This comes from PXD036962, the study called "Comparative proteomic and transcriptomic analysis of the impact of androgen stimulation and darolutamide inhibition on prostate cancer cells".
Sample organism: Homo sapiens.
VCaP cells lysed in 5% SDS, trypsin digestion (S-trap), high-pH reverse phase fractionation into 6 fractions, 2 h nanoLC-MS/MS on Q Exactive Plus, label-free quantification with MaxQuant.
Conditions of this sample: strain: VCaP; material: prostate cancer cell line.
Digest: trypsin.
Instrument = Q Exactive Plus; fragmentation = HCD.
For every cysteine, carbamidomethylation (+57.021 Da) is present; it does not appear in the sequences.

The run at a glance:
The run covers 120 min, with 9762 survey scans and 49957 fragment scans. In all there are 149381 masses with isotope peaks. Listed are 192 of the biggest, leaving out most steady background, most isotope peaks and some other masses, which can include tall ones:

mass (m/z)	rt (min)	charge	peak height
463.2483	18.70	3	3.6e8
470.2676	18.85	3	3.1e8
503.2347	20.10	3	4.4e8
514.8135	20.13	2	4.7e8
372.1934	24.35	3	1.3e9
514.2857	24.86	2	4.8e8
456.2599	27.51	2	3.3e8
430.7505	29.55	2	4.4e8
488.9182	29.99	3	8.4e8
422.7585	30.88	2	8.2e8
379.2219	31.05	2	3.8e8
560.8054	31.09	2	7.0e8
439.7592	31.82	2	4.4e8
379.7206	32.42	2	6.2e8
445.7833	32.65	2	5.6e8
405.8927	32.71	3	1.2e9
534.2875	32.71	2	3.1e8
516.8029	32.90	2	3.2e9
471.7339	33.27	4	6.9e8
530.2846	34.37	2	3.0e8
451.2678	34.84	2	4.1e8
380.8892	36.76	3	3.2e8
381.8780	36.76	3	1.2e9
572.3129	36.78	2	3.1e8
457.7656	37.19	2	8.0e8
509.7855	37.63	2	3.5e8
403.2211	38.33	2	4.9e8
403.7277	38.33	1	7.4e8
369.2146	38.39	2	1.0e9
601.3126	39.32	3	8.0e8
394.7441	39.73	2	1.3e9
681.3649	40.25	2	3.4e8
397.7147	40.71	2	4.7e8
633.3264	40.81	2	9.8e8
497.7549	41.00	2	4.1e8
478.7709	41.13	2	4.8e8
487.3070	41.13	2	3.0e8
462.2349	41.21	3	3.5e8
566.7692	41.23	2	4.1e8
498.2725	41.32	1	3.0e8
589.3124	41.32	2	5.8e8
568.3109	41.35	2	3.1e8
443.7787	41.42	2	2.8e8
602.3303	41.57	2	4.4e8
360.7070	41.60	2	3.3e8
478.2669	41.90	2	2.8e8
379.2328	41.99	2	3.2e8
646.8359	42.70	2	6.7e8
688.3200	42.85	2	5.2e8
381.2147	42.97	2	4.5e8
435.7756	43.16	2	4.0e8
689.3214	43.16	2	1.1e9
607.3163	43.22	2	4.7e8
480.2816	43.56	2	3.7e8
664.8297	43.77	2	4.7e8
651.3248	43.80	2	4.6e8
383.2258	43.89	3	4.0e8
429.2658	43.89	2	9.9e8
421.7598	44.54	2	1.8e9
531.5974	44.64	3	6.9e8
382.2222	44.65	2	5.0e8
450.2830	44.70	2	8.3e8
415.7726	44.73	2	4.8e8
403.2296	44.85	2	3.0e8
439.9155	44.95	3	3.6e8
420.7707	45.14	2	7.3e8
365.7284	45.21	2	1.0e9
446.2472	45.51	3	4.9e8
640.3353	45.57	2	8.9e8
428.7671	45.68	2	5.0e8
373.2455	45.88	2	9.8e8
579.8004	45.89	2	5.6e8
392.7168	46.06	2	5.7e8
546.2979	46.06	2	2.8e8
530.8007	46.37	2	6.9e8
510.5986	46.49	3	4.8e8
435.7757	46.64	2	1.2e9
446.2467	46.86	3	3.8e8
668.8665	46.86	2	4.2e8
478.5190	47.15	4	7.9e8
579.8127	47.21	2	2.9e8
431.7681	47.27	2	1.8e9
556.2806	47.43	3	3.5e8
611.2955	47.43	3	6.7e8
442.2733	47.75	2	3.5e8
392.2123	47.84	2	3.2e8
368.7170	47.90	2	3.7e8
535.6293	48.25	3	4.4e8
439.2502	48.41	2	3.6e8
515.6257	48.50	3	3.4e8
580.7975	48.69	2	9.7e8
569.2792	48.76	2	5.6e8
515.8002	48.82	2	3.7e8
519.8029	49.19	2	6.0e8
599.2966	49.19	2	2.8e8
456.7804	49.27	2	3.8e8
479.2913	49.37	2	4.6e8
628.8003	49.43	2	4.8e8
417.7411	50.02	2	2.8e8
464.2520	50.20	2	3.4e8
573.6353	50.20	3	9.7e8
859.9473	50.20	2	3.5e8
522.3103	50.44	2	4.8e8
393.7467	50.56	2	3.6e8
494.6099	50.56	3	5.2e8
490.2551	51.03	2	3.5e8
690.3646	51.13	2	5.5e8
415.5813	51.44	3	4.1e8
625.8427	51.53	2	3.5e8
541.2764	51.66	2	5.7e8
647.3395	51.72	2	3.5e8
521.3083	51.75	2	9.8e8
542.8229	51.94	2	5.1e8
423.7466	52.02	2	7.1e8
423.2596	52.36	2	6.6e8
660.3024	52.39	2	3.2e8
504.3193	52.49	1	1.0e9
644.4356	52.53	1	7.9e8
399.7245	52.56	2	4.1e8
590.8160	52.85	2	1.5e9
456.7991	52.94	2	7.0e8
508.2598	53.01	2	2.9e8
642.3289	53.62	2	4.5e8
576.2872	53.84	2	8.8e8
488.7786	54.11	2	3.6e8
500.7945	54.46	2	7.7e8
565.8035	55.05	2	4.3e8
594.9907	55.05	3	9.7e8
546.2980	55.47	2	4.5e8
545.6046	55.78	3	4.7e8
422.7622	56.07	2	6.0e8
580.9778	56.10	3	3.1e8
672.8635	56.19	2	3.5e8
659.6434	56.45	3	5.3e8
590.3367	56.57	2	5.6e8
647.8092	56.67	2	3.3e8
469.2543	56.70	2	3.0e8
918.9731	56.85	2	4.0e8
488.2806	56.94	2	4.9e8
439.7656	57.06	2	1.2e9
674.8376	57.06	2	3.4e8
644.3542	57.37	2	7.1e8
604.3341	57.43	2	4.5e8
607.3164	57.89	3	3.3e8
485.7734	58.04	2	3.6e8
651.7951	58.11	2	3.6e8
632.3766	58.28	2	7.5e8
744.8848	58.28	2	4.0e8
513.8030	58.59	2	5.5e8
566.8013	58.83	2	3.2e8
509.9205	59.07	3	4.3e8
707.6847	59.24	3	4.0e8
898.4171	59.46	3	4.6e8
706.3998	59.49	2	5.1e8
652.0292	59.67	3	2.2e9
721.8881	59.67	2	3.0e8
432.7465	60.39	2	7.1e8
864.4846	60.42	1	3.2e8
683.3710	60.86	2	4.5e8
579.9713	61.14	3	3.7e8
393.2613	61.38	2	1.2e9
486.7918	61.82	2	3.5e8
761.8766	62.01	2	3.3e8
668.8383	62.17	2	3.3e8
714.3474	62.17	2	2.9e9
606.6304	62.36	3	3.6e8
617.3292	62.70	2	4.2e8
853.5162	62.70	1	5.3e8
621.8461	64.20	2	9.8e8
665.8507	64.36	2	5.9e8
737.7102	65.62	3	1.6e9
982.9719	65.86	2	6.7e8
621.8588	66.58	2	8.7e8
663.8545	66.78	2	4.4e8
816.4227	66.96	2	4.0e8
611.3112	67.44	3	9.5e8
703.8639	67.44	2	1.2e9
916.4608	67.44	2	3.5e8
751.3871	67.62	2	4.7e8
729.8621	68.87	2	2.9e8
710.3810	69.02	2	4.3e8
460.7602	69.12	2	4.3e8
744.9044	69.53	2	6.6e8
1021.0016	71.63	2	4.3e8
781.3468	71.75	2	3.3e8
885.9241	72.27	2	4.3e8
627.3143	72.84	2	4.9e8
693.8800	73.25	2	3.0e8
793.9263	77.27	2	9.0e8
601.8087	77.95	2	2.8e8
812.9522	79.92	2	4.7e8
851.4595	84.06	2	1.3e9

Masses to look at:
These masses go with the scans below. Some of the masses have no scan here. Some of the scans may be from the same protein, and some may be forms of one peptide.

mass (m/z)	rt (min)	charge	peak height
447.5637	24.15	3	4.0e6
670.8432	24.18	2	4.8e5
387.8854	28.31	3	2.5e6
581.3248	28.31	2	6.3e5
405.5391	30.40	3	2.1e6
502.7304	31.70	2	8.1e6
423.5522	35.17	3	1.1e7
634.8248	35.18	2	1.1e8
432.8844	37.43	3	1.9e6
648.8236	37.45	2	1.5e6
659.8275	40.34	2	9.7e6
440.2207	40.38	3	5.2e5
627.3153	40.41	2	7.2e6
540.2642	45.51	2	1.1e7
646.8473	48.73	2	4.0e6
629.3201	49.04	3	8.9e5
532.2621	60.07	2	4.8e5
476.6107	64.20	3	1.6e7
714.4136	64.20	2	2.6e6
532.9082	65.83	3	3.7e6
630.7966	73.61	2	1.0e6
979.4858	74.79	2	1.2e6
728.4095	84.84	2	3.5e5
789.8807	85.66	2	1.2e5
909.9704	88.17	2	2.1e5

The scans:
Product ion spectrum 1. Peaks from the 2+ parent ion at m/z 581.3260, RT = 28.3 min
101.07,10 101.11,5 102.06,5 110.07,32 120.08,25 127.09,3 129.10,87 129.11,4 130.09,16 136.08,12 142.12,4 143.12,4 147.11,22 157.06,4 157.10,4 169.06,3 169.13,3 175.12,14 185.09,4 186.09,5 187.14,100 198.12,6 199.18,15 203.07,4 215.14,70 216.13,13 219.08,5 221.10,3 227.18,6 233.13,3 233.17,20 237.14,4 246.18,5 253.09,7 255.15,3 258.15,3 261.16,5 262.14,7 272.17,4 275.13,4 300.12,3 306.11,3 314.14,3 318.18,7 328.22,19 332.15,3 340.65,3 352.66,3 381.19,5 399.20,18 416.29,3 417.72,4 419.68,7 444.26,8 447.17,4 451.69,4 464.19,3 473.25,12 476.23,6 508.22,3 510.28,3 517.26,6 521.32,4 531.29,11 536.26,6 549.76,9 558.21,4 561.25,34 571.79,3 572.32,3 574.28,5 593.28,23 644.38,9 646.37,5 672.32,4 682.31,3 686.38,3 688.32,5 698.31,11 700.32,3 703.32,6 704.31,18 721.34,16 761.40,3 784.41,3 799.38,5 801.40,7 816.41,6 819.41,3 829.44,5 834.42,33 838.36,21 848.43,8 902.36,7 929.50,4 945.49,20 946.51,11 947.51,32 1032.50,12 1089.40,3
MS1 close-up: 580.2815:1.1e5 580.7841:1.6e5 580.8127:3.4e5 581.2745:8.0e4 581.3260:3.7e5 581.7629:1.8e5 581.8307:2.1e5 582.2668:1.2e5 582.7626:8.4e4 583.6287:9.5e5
Top hit: TLLLQGHHDK
How sure: 99%
Annotated peaks:
101.07 Imm-Q
101.11 Imm-K
110.07 Imm-H
129.10 y1-H2O
130.09 y1-NH3
147.11 y1
186.09 int. QG
187.14 a2
199.18 int. LL-CO
215.14 b2
227.18 int. LL
253.09 int. HD
262.14 y2
275.13 int. HH
328.22 b3
332.15 int. GHH
352.66 y6-NH3 2+
381.19 y3-H2O
399.20 y3
417.72 y7 2+
447.17 int. GHHD
536.26 y4
572.32 parent-H2O 2+
593.28 y5
703.32 y6-H2O
704.31 y6-NH3
721.34 y6
816.41 y7-H2O
834.42 y7
929.50 y8-H2O
947.51 y8

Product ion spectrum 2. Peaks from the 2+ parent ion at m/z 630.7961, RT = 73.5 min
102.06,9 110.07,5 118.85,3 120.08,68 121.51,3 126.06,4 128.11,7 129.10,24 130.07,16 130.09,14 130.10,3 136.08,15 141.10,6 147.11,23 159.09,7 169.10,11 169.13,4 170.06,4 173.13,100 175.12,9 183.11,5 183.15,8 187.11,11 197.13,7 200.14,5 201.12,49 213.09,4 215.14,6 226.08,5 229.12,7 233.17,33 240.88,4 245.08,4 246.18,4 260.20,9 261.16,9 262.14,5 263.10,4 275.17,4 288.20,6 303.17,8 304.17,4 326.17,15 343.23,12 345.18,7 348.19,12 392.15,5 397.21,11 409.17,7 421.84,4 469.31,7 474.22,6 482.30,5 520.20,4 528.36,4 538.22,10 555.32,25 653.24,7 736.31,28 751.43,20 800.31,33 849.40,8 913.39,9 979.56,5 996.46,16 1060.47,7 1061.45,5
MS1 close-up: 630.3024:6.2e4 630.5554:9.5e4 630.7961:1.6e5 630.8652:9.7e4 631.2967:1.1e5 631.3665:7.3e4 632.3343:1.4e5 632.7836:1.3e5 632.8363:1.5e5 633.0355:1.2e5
Top hit: SIFIFDEM[Oxidation]DK
How sure: 90%
Lower-ranked matches: SLFLFDEM[Oxidation]DK (prob. 5%)
The I/L forms fit the peaks equally well.
Annotated peaks (best match):
102.06 Imm-E
120.08 Imm-F
129.10 y1-H2O
130.09 y1-NH3
147.11 y1
173.13 a2
183.11 b2-H2O
201.12 b2
233.17 int. IF-CO
245.08 int. DE
261.16 int. IF
262.14 y2
263.10 int. FD
345.18 y3-CH4SO
348.19 b3
392.15 y3-NH3
409.17 y3
474.22 y4-CH4SO
520.20 y4-H2O
538.22 y4
653.24 y5
736.31 y6-CH4SO
800.31 y6
849.40 y7-CH4SO
913.39 y7
1060.47 y8

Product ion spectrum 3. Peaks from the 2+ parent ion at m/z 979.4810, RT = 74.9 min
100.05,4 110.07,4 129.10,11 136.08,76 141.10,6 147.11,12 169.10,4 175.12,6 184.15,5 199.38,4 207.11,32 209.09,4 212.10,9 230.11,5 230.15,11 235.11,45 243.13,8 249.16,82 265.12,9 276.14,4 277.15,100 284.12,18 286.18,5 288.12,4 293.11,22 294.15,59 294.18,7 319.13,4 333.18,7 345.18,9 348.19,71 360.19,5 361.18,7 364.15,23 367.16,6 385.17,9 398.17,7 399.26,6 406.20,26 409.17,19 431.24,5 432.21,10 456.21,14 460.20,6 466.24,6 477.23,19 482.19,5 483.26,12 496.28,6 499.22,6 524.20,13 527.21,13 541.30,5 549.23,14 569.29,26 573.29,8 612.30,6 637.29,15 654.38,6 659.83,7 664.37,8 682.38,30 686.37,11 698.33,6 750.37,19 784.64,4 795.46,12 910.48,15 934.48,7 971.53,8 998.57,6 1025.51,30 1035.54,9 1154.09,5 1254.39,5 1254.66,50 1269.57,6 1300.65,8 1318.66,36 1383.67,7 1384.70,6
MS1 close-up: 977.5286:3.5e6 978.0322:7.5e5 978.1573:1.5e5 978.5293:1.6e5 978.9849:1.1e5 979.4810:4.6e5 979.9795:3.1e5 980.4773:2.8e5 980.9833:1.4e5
Top hit: LYAYEPADTALLLDN[Deamidated]M[Oxidation]K
How sure: 98%
Annotated peaks:
129.10 y1-H2O
136.08 Imm-Y
141.10 int. PA-CO
147.11 y1
169.10 int. PA
207.11 int. YA-CO
230.15 y2-CH4SO
235.11 int. YA
249.16 a2
265.12 int. YE-CO
276.14 y2-H2O
277.15 b2
284.12 int. PAD
286.18 int. TAL
288.12 int. ADT
293.11 int. YE
294.15 y2
345.18 y3-CH4SO
348.19 b3
364.15 int. AYE
385.17 int. PADT
398.17 int. YAY
399.26 int. TALL
409.17 y3
456.21 int. PADTA
460.20 y4-CH4SO
524.20 y4
527.21 int. YAYE
569.29 int. PADTAL
637.29 y5
659.83 y12 2+
750.37 y6
934.48 y8
1035.54 y9
1254.66 y12-CH4SO
1300.65 y12-H2O
1318.66 y12

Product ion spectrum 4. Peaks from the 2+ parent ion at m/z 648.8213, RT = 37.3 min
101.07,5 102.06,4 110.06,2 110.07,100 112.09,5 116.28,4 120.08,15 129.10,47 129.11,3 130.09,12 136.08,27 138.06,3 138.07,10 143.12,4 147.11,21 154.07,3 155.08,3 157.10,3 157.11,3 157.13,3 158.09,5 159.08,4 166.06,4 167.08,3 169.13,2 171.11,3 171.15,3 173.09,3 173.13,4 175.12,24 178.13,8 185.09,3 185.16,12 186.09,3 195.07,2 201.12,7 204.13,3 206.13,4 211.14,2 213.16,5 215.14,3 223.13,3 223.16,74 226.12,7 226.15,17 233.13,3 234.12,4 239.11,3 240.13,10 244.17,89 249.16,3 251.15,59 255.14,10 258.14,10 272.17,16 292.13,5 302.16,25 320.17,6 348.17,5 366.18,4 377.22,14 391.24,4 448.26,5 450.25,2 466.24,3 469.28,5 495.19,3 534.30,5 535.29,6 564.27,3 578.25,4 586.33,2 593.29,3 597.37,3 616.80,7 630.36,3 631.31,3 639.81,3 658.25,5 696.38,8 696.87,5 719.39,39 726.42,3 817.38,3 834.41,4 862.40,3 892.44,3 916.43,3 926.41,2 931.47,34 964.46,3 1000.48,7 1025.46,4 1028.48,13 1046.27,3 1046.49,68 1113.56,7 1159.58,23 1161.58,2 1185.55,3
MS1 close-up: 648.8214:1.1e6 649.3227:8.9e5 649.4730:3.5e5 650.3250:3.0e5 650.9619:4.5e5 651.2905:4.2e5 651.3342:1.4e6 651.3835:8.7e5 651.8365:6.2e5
Top hit: HLS[Formyl]PDGQYVPR
How sure: 90%
Annotated peaks:
101.07 Imm-Q
110.07 Imm-H
112.09 Imm-R-NH3
129.11 Imm-R
136.08 Imm-Y
157.11 y1-H2O
158.09 y1-NH3
175.12 y1
186.09 int. GQ
223.16 a2
251.15 b2
255.14 y2-NH3
272.17 y2
292.13 int. QY
348.17 b3-H2O
366.18 b3
466.24 y8 2+
534.30 y4
578.25 b5
719.39 y6
817.38 y7-NH3
834.41 y7
926.41 b8
931.47 y8
1025.46 b9
1028.48 y9-H2O
1046.49 y9
1159.58 y10

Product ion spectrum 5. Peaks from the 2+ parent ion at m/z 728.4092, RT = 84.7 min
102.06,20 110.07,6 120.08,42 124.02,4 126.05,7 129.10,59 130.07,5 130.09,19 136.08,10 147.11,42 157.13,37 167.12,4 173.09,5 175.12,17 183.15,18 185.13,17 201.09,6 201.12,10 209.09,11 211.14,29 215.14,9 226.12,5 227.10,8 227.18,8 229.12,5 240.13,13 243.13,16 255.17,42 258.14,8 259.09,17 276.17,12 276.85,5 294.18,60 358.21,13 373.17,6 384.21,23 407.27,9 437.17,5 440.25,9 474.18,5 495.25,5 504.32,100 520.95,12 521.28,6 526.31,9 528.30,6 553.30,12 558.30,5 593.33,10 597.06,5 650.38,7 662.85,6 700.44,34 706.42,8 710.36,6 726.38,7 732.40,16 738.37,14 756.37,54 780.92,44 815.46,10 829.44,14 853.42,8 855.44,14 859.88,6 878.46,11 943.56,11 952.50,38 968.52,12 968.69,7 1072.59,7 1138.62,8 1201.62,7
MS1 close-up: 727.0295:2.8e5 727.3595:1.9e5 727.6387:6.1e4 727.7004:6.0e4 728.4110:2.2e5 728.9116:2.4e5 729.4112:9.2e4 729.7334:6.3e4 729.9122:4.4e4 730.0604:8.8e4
Top hit: [Formyl]-LLEEKDPVPLFK
How sure: 85%
Annotated peaks:
102.06 Imm-E
120.08 Imm-F
129.10 y1-H2O
130.09 y1-NH3
147.11 y1
183.15 int. PL-CO
211.14 int. PL
215.14 int. LE-CO
227.18 a2
240.13 int. EK-H2O
243.13 int. LE
255.17 b2
258.14 int. EK
259.09 int. EE
276.17 y2-H2O
294.18 y2
358.21 int. PLF
373.17 int. EKD
384.21 b3
407.27 y3
440.25 int. KDPV
495.25 b4-H2O
504.32 y4
700.44 y6
738.37 b6-H2O
756.37 b6
815.46 y7
943.56 y8
952.50 b8
1072.59 y9

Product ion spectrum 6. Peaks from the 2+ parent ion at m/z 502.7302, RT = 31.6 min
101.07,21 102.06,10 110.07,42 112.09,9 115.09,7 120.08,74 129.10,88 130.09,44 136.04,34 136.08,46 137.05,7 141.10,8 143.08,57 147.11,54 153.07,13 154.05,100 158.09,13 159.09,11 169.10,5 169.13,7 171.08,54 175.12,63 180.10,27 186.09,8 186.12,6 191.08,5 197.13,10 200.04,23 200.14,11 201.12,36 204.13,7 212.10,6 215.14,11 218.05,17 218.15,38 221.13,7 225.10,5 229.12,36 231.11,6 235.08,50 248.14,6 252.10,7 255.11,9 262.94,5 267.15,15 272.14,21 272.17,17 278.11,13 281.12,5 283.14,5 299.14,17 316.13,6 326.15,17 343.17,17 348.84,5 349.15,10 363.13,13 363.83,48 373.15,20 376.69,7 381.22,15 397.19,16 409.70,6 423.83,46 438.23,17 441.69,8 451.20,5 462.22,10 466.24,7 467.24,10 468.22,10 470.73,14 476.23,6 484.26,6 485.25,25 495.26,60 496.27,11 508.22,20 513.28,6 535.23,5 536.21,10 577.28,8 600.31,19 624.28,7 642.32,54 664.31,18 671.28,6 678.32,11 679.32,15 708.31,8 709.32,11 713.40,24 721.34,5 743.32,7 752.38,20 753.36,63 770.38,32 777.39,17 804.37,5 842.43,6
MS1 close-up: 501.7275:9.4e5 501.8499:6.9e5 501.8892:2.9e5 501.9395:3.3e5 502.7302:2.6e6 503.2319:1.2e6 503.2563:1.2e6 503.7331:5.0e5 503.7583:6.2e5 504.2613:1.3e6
Top hit: SM[Oxidation]QFGGYAK
How sure: 99%
Annotated peaks:
101.07 Imm-Q
120.08 Imm-F
129.10 y1-H2O
130.09 y1-NH3
136.08 Imm-Y
147.11 y1
171.08 b2-CH4SO
200.14 y2-H2O
201.12 y2-NH3
218.15 y2
235.08 b2
278.11 int. GGY
299.14 b3-CH4SO
349.15 int. GGYA
363.13 b3
381.22 y3
438.23 y4
470.73 parent-CH4SO 2+
495.26 y5
642.32 y6
753.36 y7-NH3
770.38 y7

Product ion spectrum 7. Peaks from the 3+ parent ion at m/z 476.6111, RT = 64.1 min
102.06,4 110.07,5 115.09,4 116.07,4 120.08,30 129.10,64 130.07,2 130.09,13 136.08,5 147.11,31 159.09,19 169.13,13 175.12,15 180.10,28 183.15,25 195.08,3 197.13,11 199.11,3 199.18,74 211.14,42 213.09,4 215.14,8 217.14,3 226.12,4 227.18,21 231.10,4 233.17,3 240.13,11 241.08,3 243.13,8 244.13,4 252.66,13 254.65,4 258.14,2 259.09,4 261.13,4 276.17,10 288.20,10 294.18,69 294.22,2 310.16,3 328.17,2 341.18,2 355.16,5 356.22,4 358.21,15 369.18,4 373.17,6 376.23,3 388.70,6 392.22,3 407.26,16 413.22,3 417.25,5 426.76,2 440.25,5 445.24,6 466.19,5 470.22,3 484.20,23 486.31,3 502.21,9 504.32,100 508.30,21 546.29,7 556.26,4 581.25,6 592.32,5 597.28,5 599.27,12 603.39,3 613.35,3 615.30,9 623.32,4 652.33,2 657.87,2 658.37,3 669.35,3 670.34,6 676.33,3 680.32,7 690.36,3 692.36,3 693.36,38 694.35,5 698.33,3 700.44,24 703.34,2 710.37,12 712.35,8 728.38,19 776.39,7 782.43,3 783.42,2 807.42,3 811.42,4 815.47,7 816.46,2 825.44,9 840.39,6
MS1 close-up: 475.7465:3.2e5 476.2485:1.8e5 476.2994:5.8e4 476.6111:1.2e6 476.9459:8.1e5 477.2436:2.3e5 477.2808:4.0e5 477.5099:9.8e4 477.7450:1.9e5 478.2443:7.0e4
Relative to scan 5, the neutral mass is about 27.99 Da lighter. Shared peaks include that scan's y1, y2, y3, y4, y6 and y7. Moved by the same mass: scan 5's b2 to 227.18, b3 to 356.22, b6 to 728.38.
Top hit: LLEEKDPVPLFK
How sure: 99%
Annotated peaks:
102.06 Imm-E
120.08 Imm-F
129.10 y1-H2O
130.09 y1-NH3
147.11 y1
169.13 int. PV-CO
183.15 int. PL-CO
197.13 int. PV
199.18 a2
211.14 int. PL
213.09 int. DP
215.14 int. LE-CO
227.18 b2
231.10 int. EE-CO
240.13 int. EK-H2O
241.08 int. EE-H2O
243.13 int. LE
244.13 int. KD
252.66 y4 2+
258.14 int. EK
259.09 int. EE
276.17 y2-H2O
294.18 y2
341.18 int. KDP
355.16 int. EKD-H2O
356.22 b3
358.21 int. PLF
373.17 int. EKD
407.26 y3
413.22 b7 2+
440.25 int. KDPV
470.22 int. EKDP
486.31 y4-H2O
502.21 int. EEKD
504.32 y4
592.32 y10-H2O 2+
603.39 y5
613.35 b5
657.87 y11 2+
658.37 y11 2+ M+1
700.44 y6
710.37 b6-H2O
728.38 b6
807.42 b7-H2O
815.47 y7
825.44 b7

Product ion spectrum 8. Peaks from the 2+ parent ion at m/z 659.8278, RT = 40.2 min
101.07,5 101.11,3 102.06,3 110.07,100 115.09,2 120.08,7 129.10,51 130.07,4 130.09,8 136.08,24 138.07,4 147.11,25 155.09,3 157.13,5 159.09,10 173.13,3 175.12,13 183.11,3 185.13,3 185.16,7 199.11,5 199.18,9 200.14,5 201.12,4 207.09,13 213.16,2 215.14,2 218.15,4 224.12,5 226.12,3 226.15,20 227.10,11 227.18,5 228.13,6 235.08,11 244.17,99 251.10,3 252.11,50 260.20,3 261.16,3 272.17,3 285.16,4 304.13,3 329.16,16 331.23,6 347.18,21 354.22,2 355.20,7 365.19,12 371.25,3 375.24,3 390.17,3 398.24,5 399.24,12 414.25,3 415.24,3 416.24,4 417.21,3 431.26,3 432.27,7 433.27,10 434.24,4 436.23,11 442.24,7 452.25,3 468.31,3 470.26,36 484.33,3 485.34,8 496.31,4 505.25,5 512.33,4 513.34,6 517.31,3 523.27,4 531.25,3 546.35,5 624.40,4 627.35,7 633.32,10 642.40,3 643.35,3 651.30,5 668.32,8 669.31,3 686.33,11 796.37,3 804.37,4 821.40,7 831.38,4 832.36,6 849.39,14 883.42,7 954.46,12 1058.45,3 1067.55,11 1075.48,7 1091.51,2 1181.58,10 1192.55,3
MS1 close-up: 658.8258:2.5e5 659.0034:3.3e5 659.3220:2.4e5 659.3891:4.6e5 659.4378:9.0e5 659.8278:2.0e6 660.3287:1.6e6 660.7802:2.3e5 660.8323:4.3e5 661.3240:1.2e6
Top hit: HNLASYYPEPK
How sure: 99%
Annotated peaks:
101.11 Imm-K
102.06 Imm-E
110.07 Imm-H
129.10 y1-H2O
130.09 y1-NH3
136.08 Imm-Y
147.11 y1
157.13 int. LA-CO
185.13 int. LA
199.11 int. PE-CO
200.14 int. NL-CO
224.12 a2
226.15 y2-H2O
227.10 int. PE
228.13 int. NL
235.08 b2-NH3
244.17 y2
251.10 int. SY
252.11 b2
347.18 b3-H2O
355.20 y3-H2O
365.19 b3
390.17 int. YPE
436.23 b4
452.25 y4-H2O
470.26 y4
505.25 b5-H2O
523.27 b5
633.32 y5
668.32 b6-H2O
686.33 b6
821.40 a7
831.38 b7-H2O
832.36 b7-NH3
849.39 b7
883.42 y7
954.46 y8
1058.45 b9-NH3
1067.55 y9
1075.48 b9
1181.58 y10

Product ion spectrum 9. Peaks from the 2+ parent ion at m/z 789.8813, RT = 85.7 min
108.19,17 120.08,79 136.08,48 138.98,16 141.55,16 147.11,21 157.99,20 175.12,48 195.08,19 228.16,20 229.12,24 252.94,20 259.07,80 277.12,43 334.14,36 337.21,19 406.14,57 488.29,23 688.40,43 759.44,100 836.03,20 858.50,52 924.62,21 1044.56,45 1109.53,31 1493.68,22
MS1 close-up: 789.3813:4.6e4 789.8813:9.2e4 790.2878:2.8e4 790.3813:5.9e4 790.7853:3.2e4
Top hit: [Gln->pyro-Glu]-QM[Oxidation]FEGEVASLEALR
How sure: 99%
Annotated peaks:
120.08 Imm-F
175.12 y1
195.08 b2-CH4SO
229.12 int. EV
259.07 b2
277.12 int. FE
334.14 int. FEG
406.14 b3
488.29 y4
688.40 y6
759.44 y7
858.50 y8
1044.56 y10

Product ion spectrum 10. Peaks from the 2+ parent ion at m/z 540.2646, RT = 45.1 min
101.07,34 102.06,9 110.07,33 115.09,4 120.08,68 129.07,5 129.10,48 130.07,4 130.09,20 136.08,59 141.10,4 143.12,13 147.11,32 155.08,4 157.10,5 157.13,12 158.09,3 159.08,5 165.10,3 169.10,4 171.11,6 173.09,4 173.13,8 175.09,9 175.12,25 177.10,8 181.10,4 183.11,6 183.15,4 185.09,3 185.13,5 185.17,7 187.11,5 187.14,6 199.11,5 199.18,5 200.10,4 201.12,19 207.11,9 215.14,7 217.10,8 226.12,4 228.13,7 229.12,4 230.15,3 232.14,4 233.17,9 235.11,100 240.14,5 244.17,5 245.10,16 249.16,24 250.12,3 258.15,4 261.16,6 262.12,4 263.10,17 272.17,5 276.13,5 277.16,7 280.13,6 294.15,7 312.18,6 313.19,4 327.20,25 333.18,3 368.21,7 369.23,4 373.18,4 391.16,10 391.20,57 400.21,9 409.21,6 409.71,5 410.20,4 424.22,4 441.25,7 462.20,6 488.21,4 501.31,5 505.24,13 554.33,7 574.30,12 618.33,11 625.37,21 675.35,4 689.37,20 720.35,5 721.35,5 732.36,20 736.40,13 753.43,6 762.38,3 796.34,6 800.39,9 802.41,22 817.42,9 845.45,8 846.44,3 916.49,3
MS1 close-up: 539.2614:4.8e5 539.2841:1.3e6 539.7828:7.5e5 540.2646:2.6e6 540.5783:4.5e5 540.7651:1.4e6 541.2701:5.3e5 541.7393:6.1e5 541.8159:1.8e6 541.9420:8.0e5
Top hit: DFQALNPM[Oxidation]K
How sure: 99%
Annotated peaks:
101.07 Imm-Q
120.08 Imm-F
129.10 y1-H2O
130.09 y1-NH3
147.11 y1
230.15 y2-CH4SO
235.11 a2
245.10 b2-H2O
263.10 b2
294.15 y2
313.19 int. QAL
327.20 y3-CH4SO
391.16 b3
391.20 y3
409.21 y7 2+
441.25 y4-CH4SO
462.20 b4
488.21 y4-NH3
505.24 y4
554.33 y5-CH4SO
618.33 y5
625.37 y6-CH4SO
689.37 y6
753.43 y7-CH4SO
800.39 y7-NH3
817.42 y7

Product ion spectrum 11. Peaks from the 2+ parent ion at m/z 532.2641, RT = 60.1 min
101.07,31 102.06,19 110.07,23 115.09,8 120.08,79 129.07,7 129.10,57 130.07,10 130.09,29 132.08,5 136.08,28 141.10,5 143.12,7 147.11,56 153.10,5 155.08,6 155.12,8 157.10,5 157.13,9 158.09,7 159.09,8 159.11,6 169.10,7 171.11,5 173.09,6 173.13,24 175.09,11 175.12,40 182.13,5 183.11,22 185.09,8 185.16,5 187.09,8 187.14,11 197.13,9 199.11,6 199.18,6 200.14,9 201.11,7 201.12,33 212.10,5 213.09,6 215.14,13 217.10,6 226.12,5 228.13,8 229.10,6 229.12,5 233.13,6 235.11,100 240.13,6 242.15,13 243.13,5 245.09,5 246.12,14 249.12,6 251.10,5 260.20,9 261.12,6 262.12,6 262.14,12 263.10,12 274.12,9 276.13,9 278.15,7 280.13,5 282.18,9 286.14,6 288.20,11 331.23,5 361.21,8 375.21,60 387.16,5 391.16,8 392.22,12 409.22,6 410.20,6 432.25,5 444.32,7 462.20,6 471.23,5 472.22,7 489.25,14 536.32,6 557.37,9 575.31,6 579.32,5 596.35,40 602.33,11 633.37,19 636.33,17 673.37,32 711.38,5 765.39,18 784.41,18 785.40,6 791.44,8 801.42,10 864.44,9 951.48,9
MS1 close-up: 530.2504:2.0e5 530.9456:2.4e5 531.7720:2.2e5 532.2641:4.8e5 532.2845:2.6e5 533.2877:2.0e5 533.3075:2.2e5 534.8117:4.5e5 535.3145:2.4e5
Against scan 10, the neutral mass is about 16.00 Da lighter. Recurring here: that scan's b2, b3, b4 and y1. Moved by the same mass: scan 10's y2 to 278.15, y3 to 375.21, y4 to 489.25, y5 to 602.33, y6 to 673.37.
Top hit: DFQALNPMK
How sure: 90%
Annotated peaks:
101.07 Imm-Q
120.08 Imm-F
129.10 y1-H2O
130.09 y1-NH3
147.11 y1
235.11 a2
245.09 b2-H2O
261.12 y2-NH3
263.10 b2
278.15 y2
375.21 y3
391.16 b3
462.20 b4
472.22 y4-NH3
489.25 y4
602.33 y5
673.37 y6
784.41 y7-NH3
801.42 y7
Probably mixed in: LSVEGFAVDK, charge 2, m/z 532.79; its peaks: b2 201.12, y2 262.14, y3 361.21, y4 432.25, y5 579.32, y6 636.33, y9 951.48

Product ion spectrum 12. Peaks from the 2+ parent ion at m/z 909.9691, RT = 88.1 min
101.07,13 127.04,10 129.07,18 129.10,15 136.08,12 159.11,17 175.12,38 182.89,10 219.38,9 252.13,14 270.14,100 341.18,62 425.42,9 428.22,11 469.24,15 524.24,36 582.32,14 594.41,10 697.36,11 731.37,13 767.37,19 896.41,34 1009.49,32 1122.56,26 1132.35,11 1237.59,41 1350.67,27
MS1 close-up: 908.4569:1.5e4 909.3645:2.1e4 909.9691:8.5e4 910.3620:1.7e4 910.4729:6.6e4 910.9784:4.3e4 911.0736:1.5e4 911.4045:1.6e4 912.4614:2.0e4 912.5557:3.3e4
Top hit: [Formyl]-LQAQLDLIEKDYADR
How sure: 90%
Annotated peaks:
101.07 Imm-Q
136.08 Imm-Y
175.12 y1
252.13 b2-H2O
270.14 b2
341.18 b3
428.22 int. AQLD
469.24 b4
524.24 y4
582.32 b5
697.36 b6
731.37 y12-NH3 2+
767.37 y6
896.41 y7
1009.49 y8
1122.56 y9
1237.59 y10
1350.67 y11

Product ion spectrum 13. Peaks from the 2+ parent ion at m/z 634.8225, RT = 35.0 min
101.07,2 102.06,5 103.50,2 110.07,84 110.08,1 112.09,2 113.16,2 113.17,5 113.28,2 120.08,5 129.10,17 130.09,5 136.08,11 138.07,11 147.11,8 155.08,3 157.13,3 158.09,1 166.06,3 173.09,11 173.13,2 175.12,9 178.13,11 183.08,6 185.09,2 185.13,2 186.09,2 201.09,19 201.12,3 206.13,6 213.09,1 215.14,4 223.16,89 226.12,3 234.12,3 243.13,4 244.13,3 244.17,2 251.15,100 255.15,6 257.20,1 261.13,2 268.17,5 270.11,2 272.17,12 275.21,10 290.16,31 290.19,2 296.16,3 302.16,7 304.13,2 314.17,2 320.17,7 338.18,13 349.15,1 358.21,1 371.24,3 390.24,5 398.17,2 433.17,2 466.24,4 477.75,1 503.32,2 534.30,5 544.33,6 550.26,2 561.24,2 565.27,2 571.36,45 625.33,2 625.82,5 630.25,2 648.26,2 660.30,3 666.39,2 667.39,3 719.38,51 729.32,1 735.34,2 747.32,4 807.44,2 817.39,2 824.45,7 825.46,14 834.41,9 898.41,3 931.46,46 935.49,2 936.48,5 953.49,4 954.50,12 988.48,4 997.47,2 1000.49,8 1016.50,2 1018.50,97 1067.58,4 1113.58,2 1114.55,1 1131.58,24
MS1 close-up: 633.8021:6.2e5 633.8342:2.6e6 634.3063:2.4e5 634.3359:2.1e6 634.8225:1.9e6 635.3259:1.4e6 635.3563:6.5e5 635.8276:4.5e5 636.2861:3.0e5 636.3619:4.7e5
Compared with scan 4, the neutral mass is about 28.00 Da lighter. The peaks in common include scan 4's b2, y1, y2, y4, y6, y7, y8 and y8 2+. Moved by the same mass: that scan's b3 to 338.18, b5 to 550.26, b8 to 898.41, b9 to 997.47, y9 to 1018.50.
Top hit: HLSPDGQYVPR
How sure: 99%
Annotated peaks:
101.07 Imm-Q
110.07 Imm-H
112.09 Imm-R-NH3
136.08 Imm-Y
158.09 y1-NH3
173.13 int. LS-CO
175.12 y1
185.09 int. SP
186.09 int. GQ
201.12 int. LS
213.09 int. PD
223.16 a2
251.15 b2
255.15 y2-NH3
270.11 int. PDG
272.17 y2
320.17 b3-H2O
338.18 b3
349.15 int. GQY
371.24 y3
398.17 int. PDGQ
466.24 y8 2+
534.30 y4
550.26 b5
625.82 parent-H2O 2+
660.30 int. PDGQYV
719.38 y6
735.34 b7
817.39 y7-NH3
834.41 y7
898.41 b8
931.46 y8
997.47 b9
1000.49 y9-H2O
1018.50 y9
1113.58 y10-H2O
1114.55 y10-NH3
1131.58 y10

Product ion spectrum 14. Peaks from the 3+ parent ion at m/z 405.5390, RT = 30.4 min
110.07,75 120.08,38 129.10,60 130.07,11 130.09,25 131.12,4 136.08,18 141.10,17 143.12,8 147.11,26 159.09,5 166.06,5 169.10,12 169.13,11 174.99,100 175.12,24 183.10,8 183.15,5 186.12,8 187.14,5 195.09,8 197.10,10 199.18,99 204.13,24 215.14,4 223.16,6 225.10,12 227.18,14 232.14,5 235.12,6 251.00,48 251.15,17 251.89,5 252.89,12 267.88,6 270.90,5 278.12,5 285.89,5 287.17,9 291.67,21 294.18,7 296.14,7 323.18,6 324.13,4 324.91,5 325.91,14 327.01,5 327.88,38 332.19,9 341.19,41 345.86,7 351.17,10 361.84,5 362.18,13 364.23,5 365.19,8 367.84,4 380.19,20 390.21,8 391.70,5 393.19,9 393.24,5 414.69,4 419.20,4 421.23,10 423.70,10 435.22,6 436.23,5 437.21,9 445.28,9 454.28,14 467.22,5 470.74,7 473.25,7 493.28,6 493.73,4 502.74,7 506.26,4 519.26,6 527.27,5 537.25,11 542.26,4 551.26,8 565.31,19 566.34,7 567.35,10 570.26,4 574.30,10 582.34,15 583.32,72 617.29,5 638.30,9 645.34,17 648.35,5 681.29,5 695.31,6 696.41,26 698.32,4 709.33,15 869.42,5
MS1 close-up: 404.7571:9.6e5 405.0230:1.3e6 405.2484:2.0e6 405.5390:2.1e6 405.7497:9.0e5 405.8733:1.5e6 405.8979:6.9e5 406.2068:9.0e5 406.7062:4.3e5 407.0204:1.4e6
Top hit: LPASHATWM[Oxidation]GK
How sure: 99%
Annotated peaks:
110.07 Imm-H
129.10 y1-H2O
130.09 y1-NH3
147.11 y1
159.09 Imm-W
183.15 a2
186.12 y2-H2O
204.13 y2
287.17 y3-CH4SO
351.17 y3
367.84 y10 3+
391.70 y7-CH4SO 2+
414.69 y7-H2O 2+
423.70 y7 2+
435.22 y8-CH4SO 2+
467.22 y8 2+
470.74 y9-CH4SO 2+
473.25 y4-CH4SO
493.73 y9-H2O 2+
502.74 y9 2+
519.26 y10-CH4SO 2+
537.25 y4
542.26 y10-H2O 2+
551.26 y10 2+
574.30 y5-CH4SO
638.30 y5
645.34 y6-CH4SO
709.33 y6

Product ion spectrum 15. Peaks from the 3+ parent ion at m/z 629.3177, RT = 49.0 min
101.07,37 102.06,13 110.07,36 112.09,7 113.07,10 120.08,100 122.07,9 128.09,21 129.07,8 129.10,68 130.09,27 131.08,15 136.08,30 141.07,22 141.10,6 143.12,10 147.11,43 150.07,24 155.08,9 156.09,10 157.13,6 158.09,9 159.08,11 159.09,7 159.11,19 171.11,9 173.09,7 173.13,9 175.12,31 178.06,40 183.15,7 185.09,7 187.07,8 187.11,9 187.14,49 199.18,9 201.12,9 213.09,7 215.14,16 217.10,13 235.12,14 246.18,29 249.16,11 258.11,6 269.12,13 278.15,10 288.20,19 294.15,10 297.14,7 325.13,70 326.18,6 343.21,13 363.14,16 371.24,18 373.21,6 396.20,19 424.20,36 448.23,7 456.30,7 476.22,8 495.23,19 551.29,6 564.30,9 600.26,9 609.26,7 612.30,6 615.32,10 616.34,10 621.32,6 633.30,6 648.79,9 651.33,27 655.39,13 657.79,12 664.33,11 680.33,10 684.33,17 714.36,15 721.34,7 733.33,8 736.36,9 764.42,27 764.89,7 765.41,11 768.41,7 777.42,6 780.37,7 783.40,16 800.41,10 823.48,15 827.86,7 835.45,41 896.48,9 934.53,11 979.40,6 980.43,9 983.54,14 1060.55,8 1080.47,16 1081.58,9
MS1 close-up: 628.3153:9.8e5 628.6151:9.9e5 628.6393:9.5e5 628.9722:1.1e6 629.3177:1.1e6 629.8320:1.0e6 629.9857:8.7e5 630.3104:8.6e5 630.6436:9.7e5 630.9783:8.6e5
Top hit: GTQAGEIHDLKDM[Oxidation]LDVK
How sure: 99%
Annotated peaks:
101.07 Imm-Q
102.06 Imm-E
110.07 Imm-H
129.10 y1-H2O
130.09 y1-NH3
131.08 a2
141.07 b2-H2O
147.11 y1
159.08 b2
246.18 y2
269.12 b3-H2O
615.32 y10 2+
621.32 y5
633.30 b12 2+
736.36 y6
764.89 y13 2+
768.41 y14-CH4SO 2+
800.41 y14 2+

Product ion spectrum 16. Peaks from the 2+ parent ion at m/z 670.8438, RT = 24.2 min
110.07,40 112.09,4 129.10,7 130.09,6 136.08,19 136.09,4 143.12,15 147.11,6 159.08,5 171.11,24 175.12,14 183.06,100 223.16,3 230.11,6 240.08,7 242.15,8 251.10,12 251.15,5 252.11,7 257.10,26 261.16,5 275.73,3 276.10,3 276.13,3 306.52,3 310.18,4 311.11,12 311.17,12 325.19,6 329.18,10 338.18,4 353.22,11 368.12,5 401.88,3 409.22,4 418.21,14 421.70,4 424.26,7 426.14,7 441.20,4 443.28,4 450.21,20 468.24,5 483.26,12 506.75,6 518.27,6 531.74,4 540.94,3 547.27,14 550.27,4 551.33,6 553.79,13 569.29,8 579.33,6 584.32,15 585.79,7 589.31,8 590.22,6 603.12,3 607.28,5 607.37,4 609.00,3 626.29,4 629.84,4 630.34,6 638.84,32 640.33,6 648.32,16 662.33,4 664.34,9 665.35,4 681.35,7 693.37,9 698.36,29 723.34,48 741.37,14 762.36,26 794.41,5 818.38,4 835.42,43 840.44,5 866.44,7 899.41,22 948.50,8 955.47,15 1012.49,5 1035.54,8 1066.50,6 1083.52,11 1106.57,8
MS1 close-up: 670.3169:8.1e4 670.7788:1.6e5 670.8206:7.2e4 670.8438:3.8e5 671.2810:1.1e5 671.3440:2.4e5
Top hit: VAASLHNTPM[Oxidation]GAR
How sure: 99%
Annotated peaks:
110.07 Imm-H
112.09 Imm-R-NH3
143.12 a2
171.11 b2
175.12 y1
230.11 int. AAS
242.15 b3
276.10 int. M[Oxidation]GA
311.17 b4-H2O
329.18 b4
338.18 b7-H2O 2+
409.22 int. ASLH
424.26 b5-H2O
441.20 y8-H2O 2+
450.21 y4
483.26 y5-CH4SO
506.75 y9 2+
518.27 y10-CH4SO 2+
547.27 y5
550.27 y10 2+
551.33 a6
553.79 y11-CH4SO 2+
579.33 b6
584.32 y6-CH4SO
585.79 y11 2+
638.84 parent-CH4SO 2+
648.32 y6
662.33 parent-NH3 2+
693.37 b7
698.36 y7-CH4SO
762.36 y7
794.41 b8
835.42 y8-CH4SO
899.41 y8
948.50 y9-CH4SO
1012.49 y9
1106.57 y11-CH4SO

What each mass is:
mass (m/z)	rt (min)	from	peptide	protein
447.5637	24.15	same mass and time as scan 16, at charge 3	VAASLHNTPM[Oxidation]GAR	ABT1
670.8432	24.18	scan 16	VAASLHNTPM[Oxidation]GAR	ABT1
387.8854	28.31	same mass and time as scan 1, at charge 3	TLLLQGHHDK	WDFY1
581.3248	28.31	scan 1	TLLLQGHHDK	WDFY1
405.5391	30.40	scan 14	LPASHATWM[Oxidation]GK	PEPD
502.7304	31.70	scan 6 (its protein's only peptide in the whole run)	SM[Oxidation]QFGGYAK	HEBP1 (rests on one peptide)
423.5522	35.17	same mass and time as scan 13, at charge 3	HLSPDGQYVPR	AGR2
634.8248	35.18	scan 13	HLSPDGQYVPR	AGR2
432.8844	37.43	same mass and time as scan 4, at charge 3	HLS[Formyl]PDGQYVPR	AGR2
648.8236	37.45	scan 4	HLS[Formyl]PDGQYVPR	AGR2
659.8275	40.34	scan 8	HNLASYYPEPK	ME3
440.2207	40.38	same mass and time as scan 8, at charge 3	HNLASYYPEPK	ME3
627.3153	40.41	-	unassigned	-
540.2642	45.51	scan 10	DFQALNPM[Oxidation]K	GSTZ1
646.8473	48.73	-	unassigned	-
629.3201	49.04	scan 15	GTQAGEIHDLKDM[Oxidation]LDVK	ERC1
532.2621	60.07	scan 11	DFQALNPMK	GSTZ1
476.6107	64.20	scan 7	LLEEKDPVPLFK	MRPL28
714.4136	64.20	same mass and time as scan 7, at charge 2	LLEEKDPVPLFK	MRPL28
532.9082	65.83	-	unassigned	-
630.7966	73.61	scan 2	SIFIFDEM[Oxidation]DK	TOR1A (or a close relative)
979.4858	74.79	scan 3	LYAYEPADTALLLDN[Deamidated]M[Oxidation]K	AGR2
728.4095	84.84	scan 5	[Formyl]-LLEEKDPVPLFK	MRPL28
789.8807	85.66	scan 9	[Gln->pyro-Glu]-QM[Oxidation]FEGEVASLEALR	FN3K
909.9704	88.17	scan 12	[Formyl]-LQAQLDLIEKDYADR	FN3K

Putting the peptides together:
- Scans 3, 4 and 13: 2 peptides of Anterior gradient protein 2 homolog (AGR2, O95994). These scans cover residues 117-127 and 149-165 of its 175 residues.
- Scans 9 and 12: 2 peptides of Fructosamine-3-kinase (FN3K, Q9H479). These scans cover residues 50-63 and 173-187 of its 309 residues.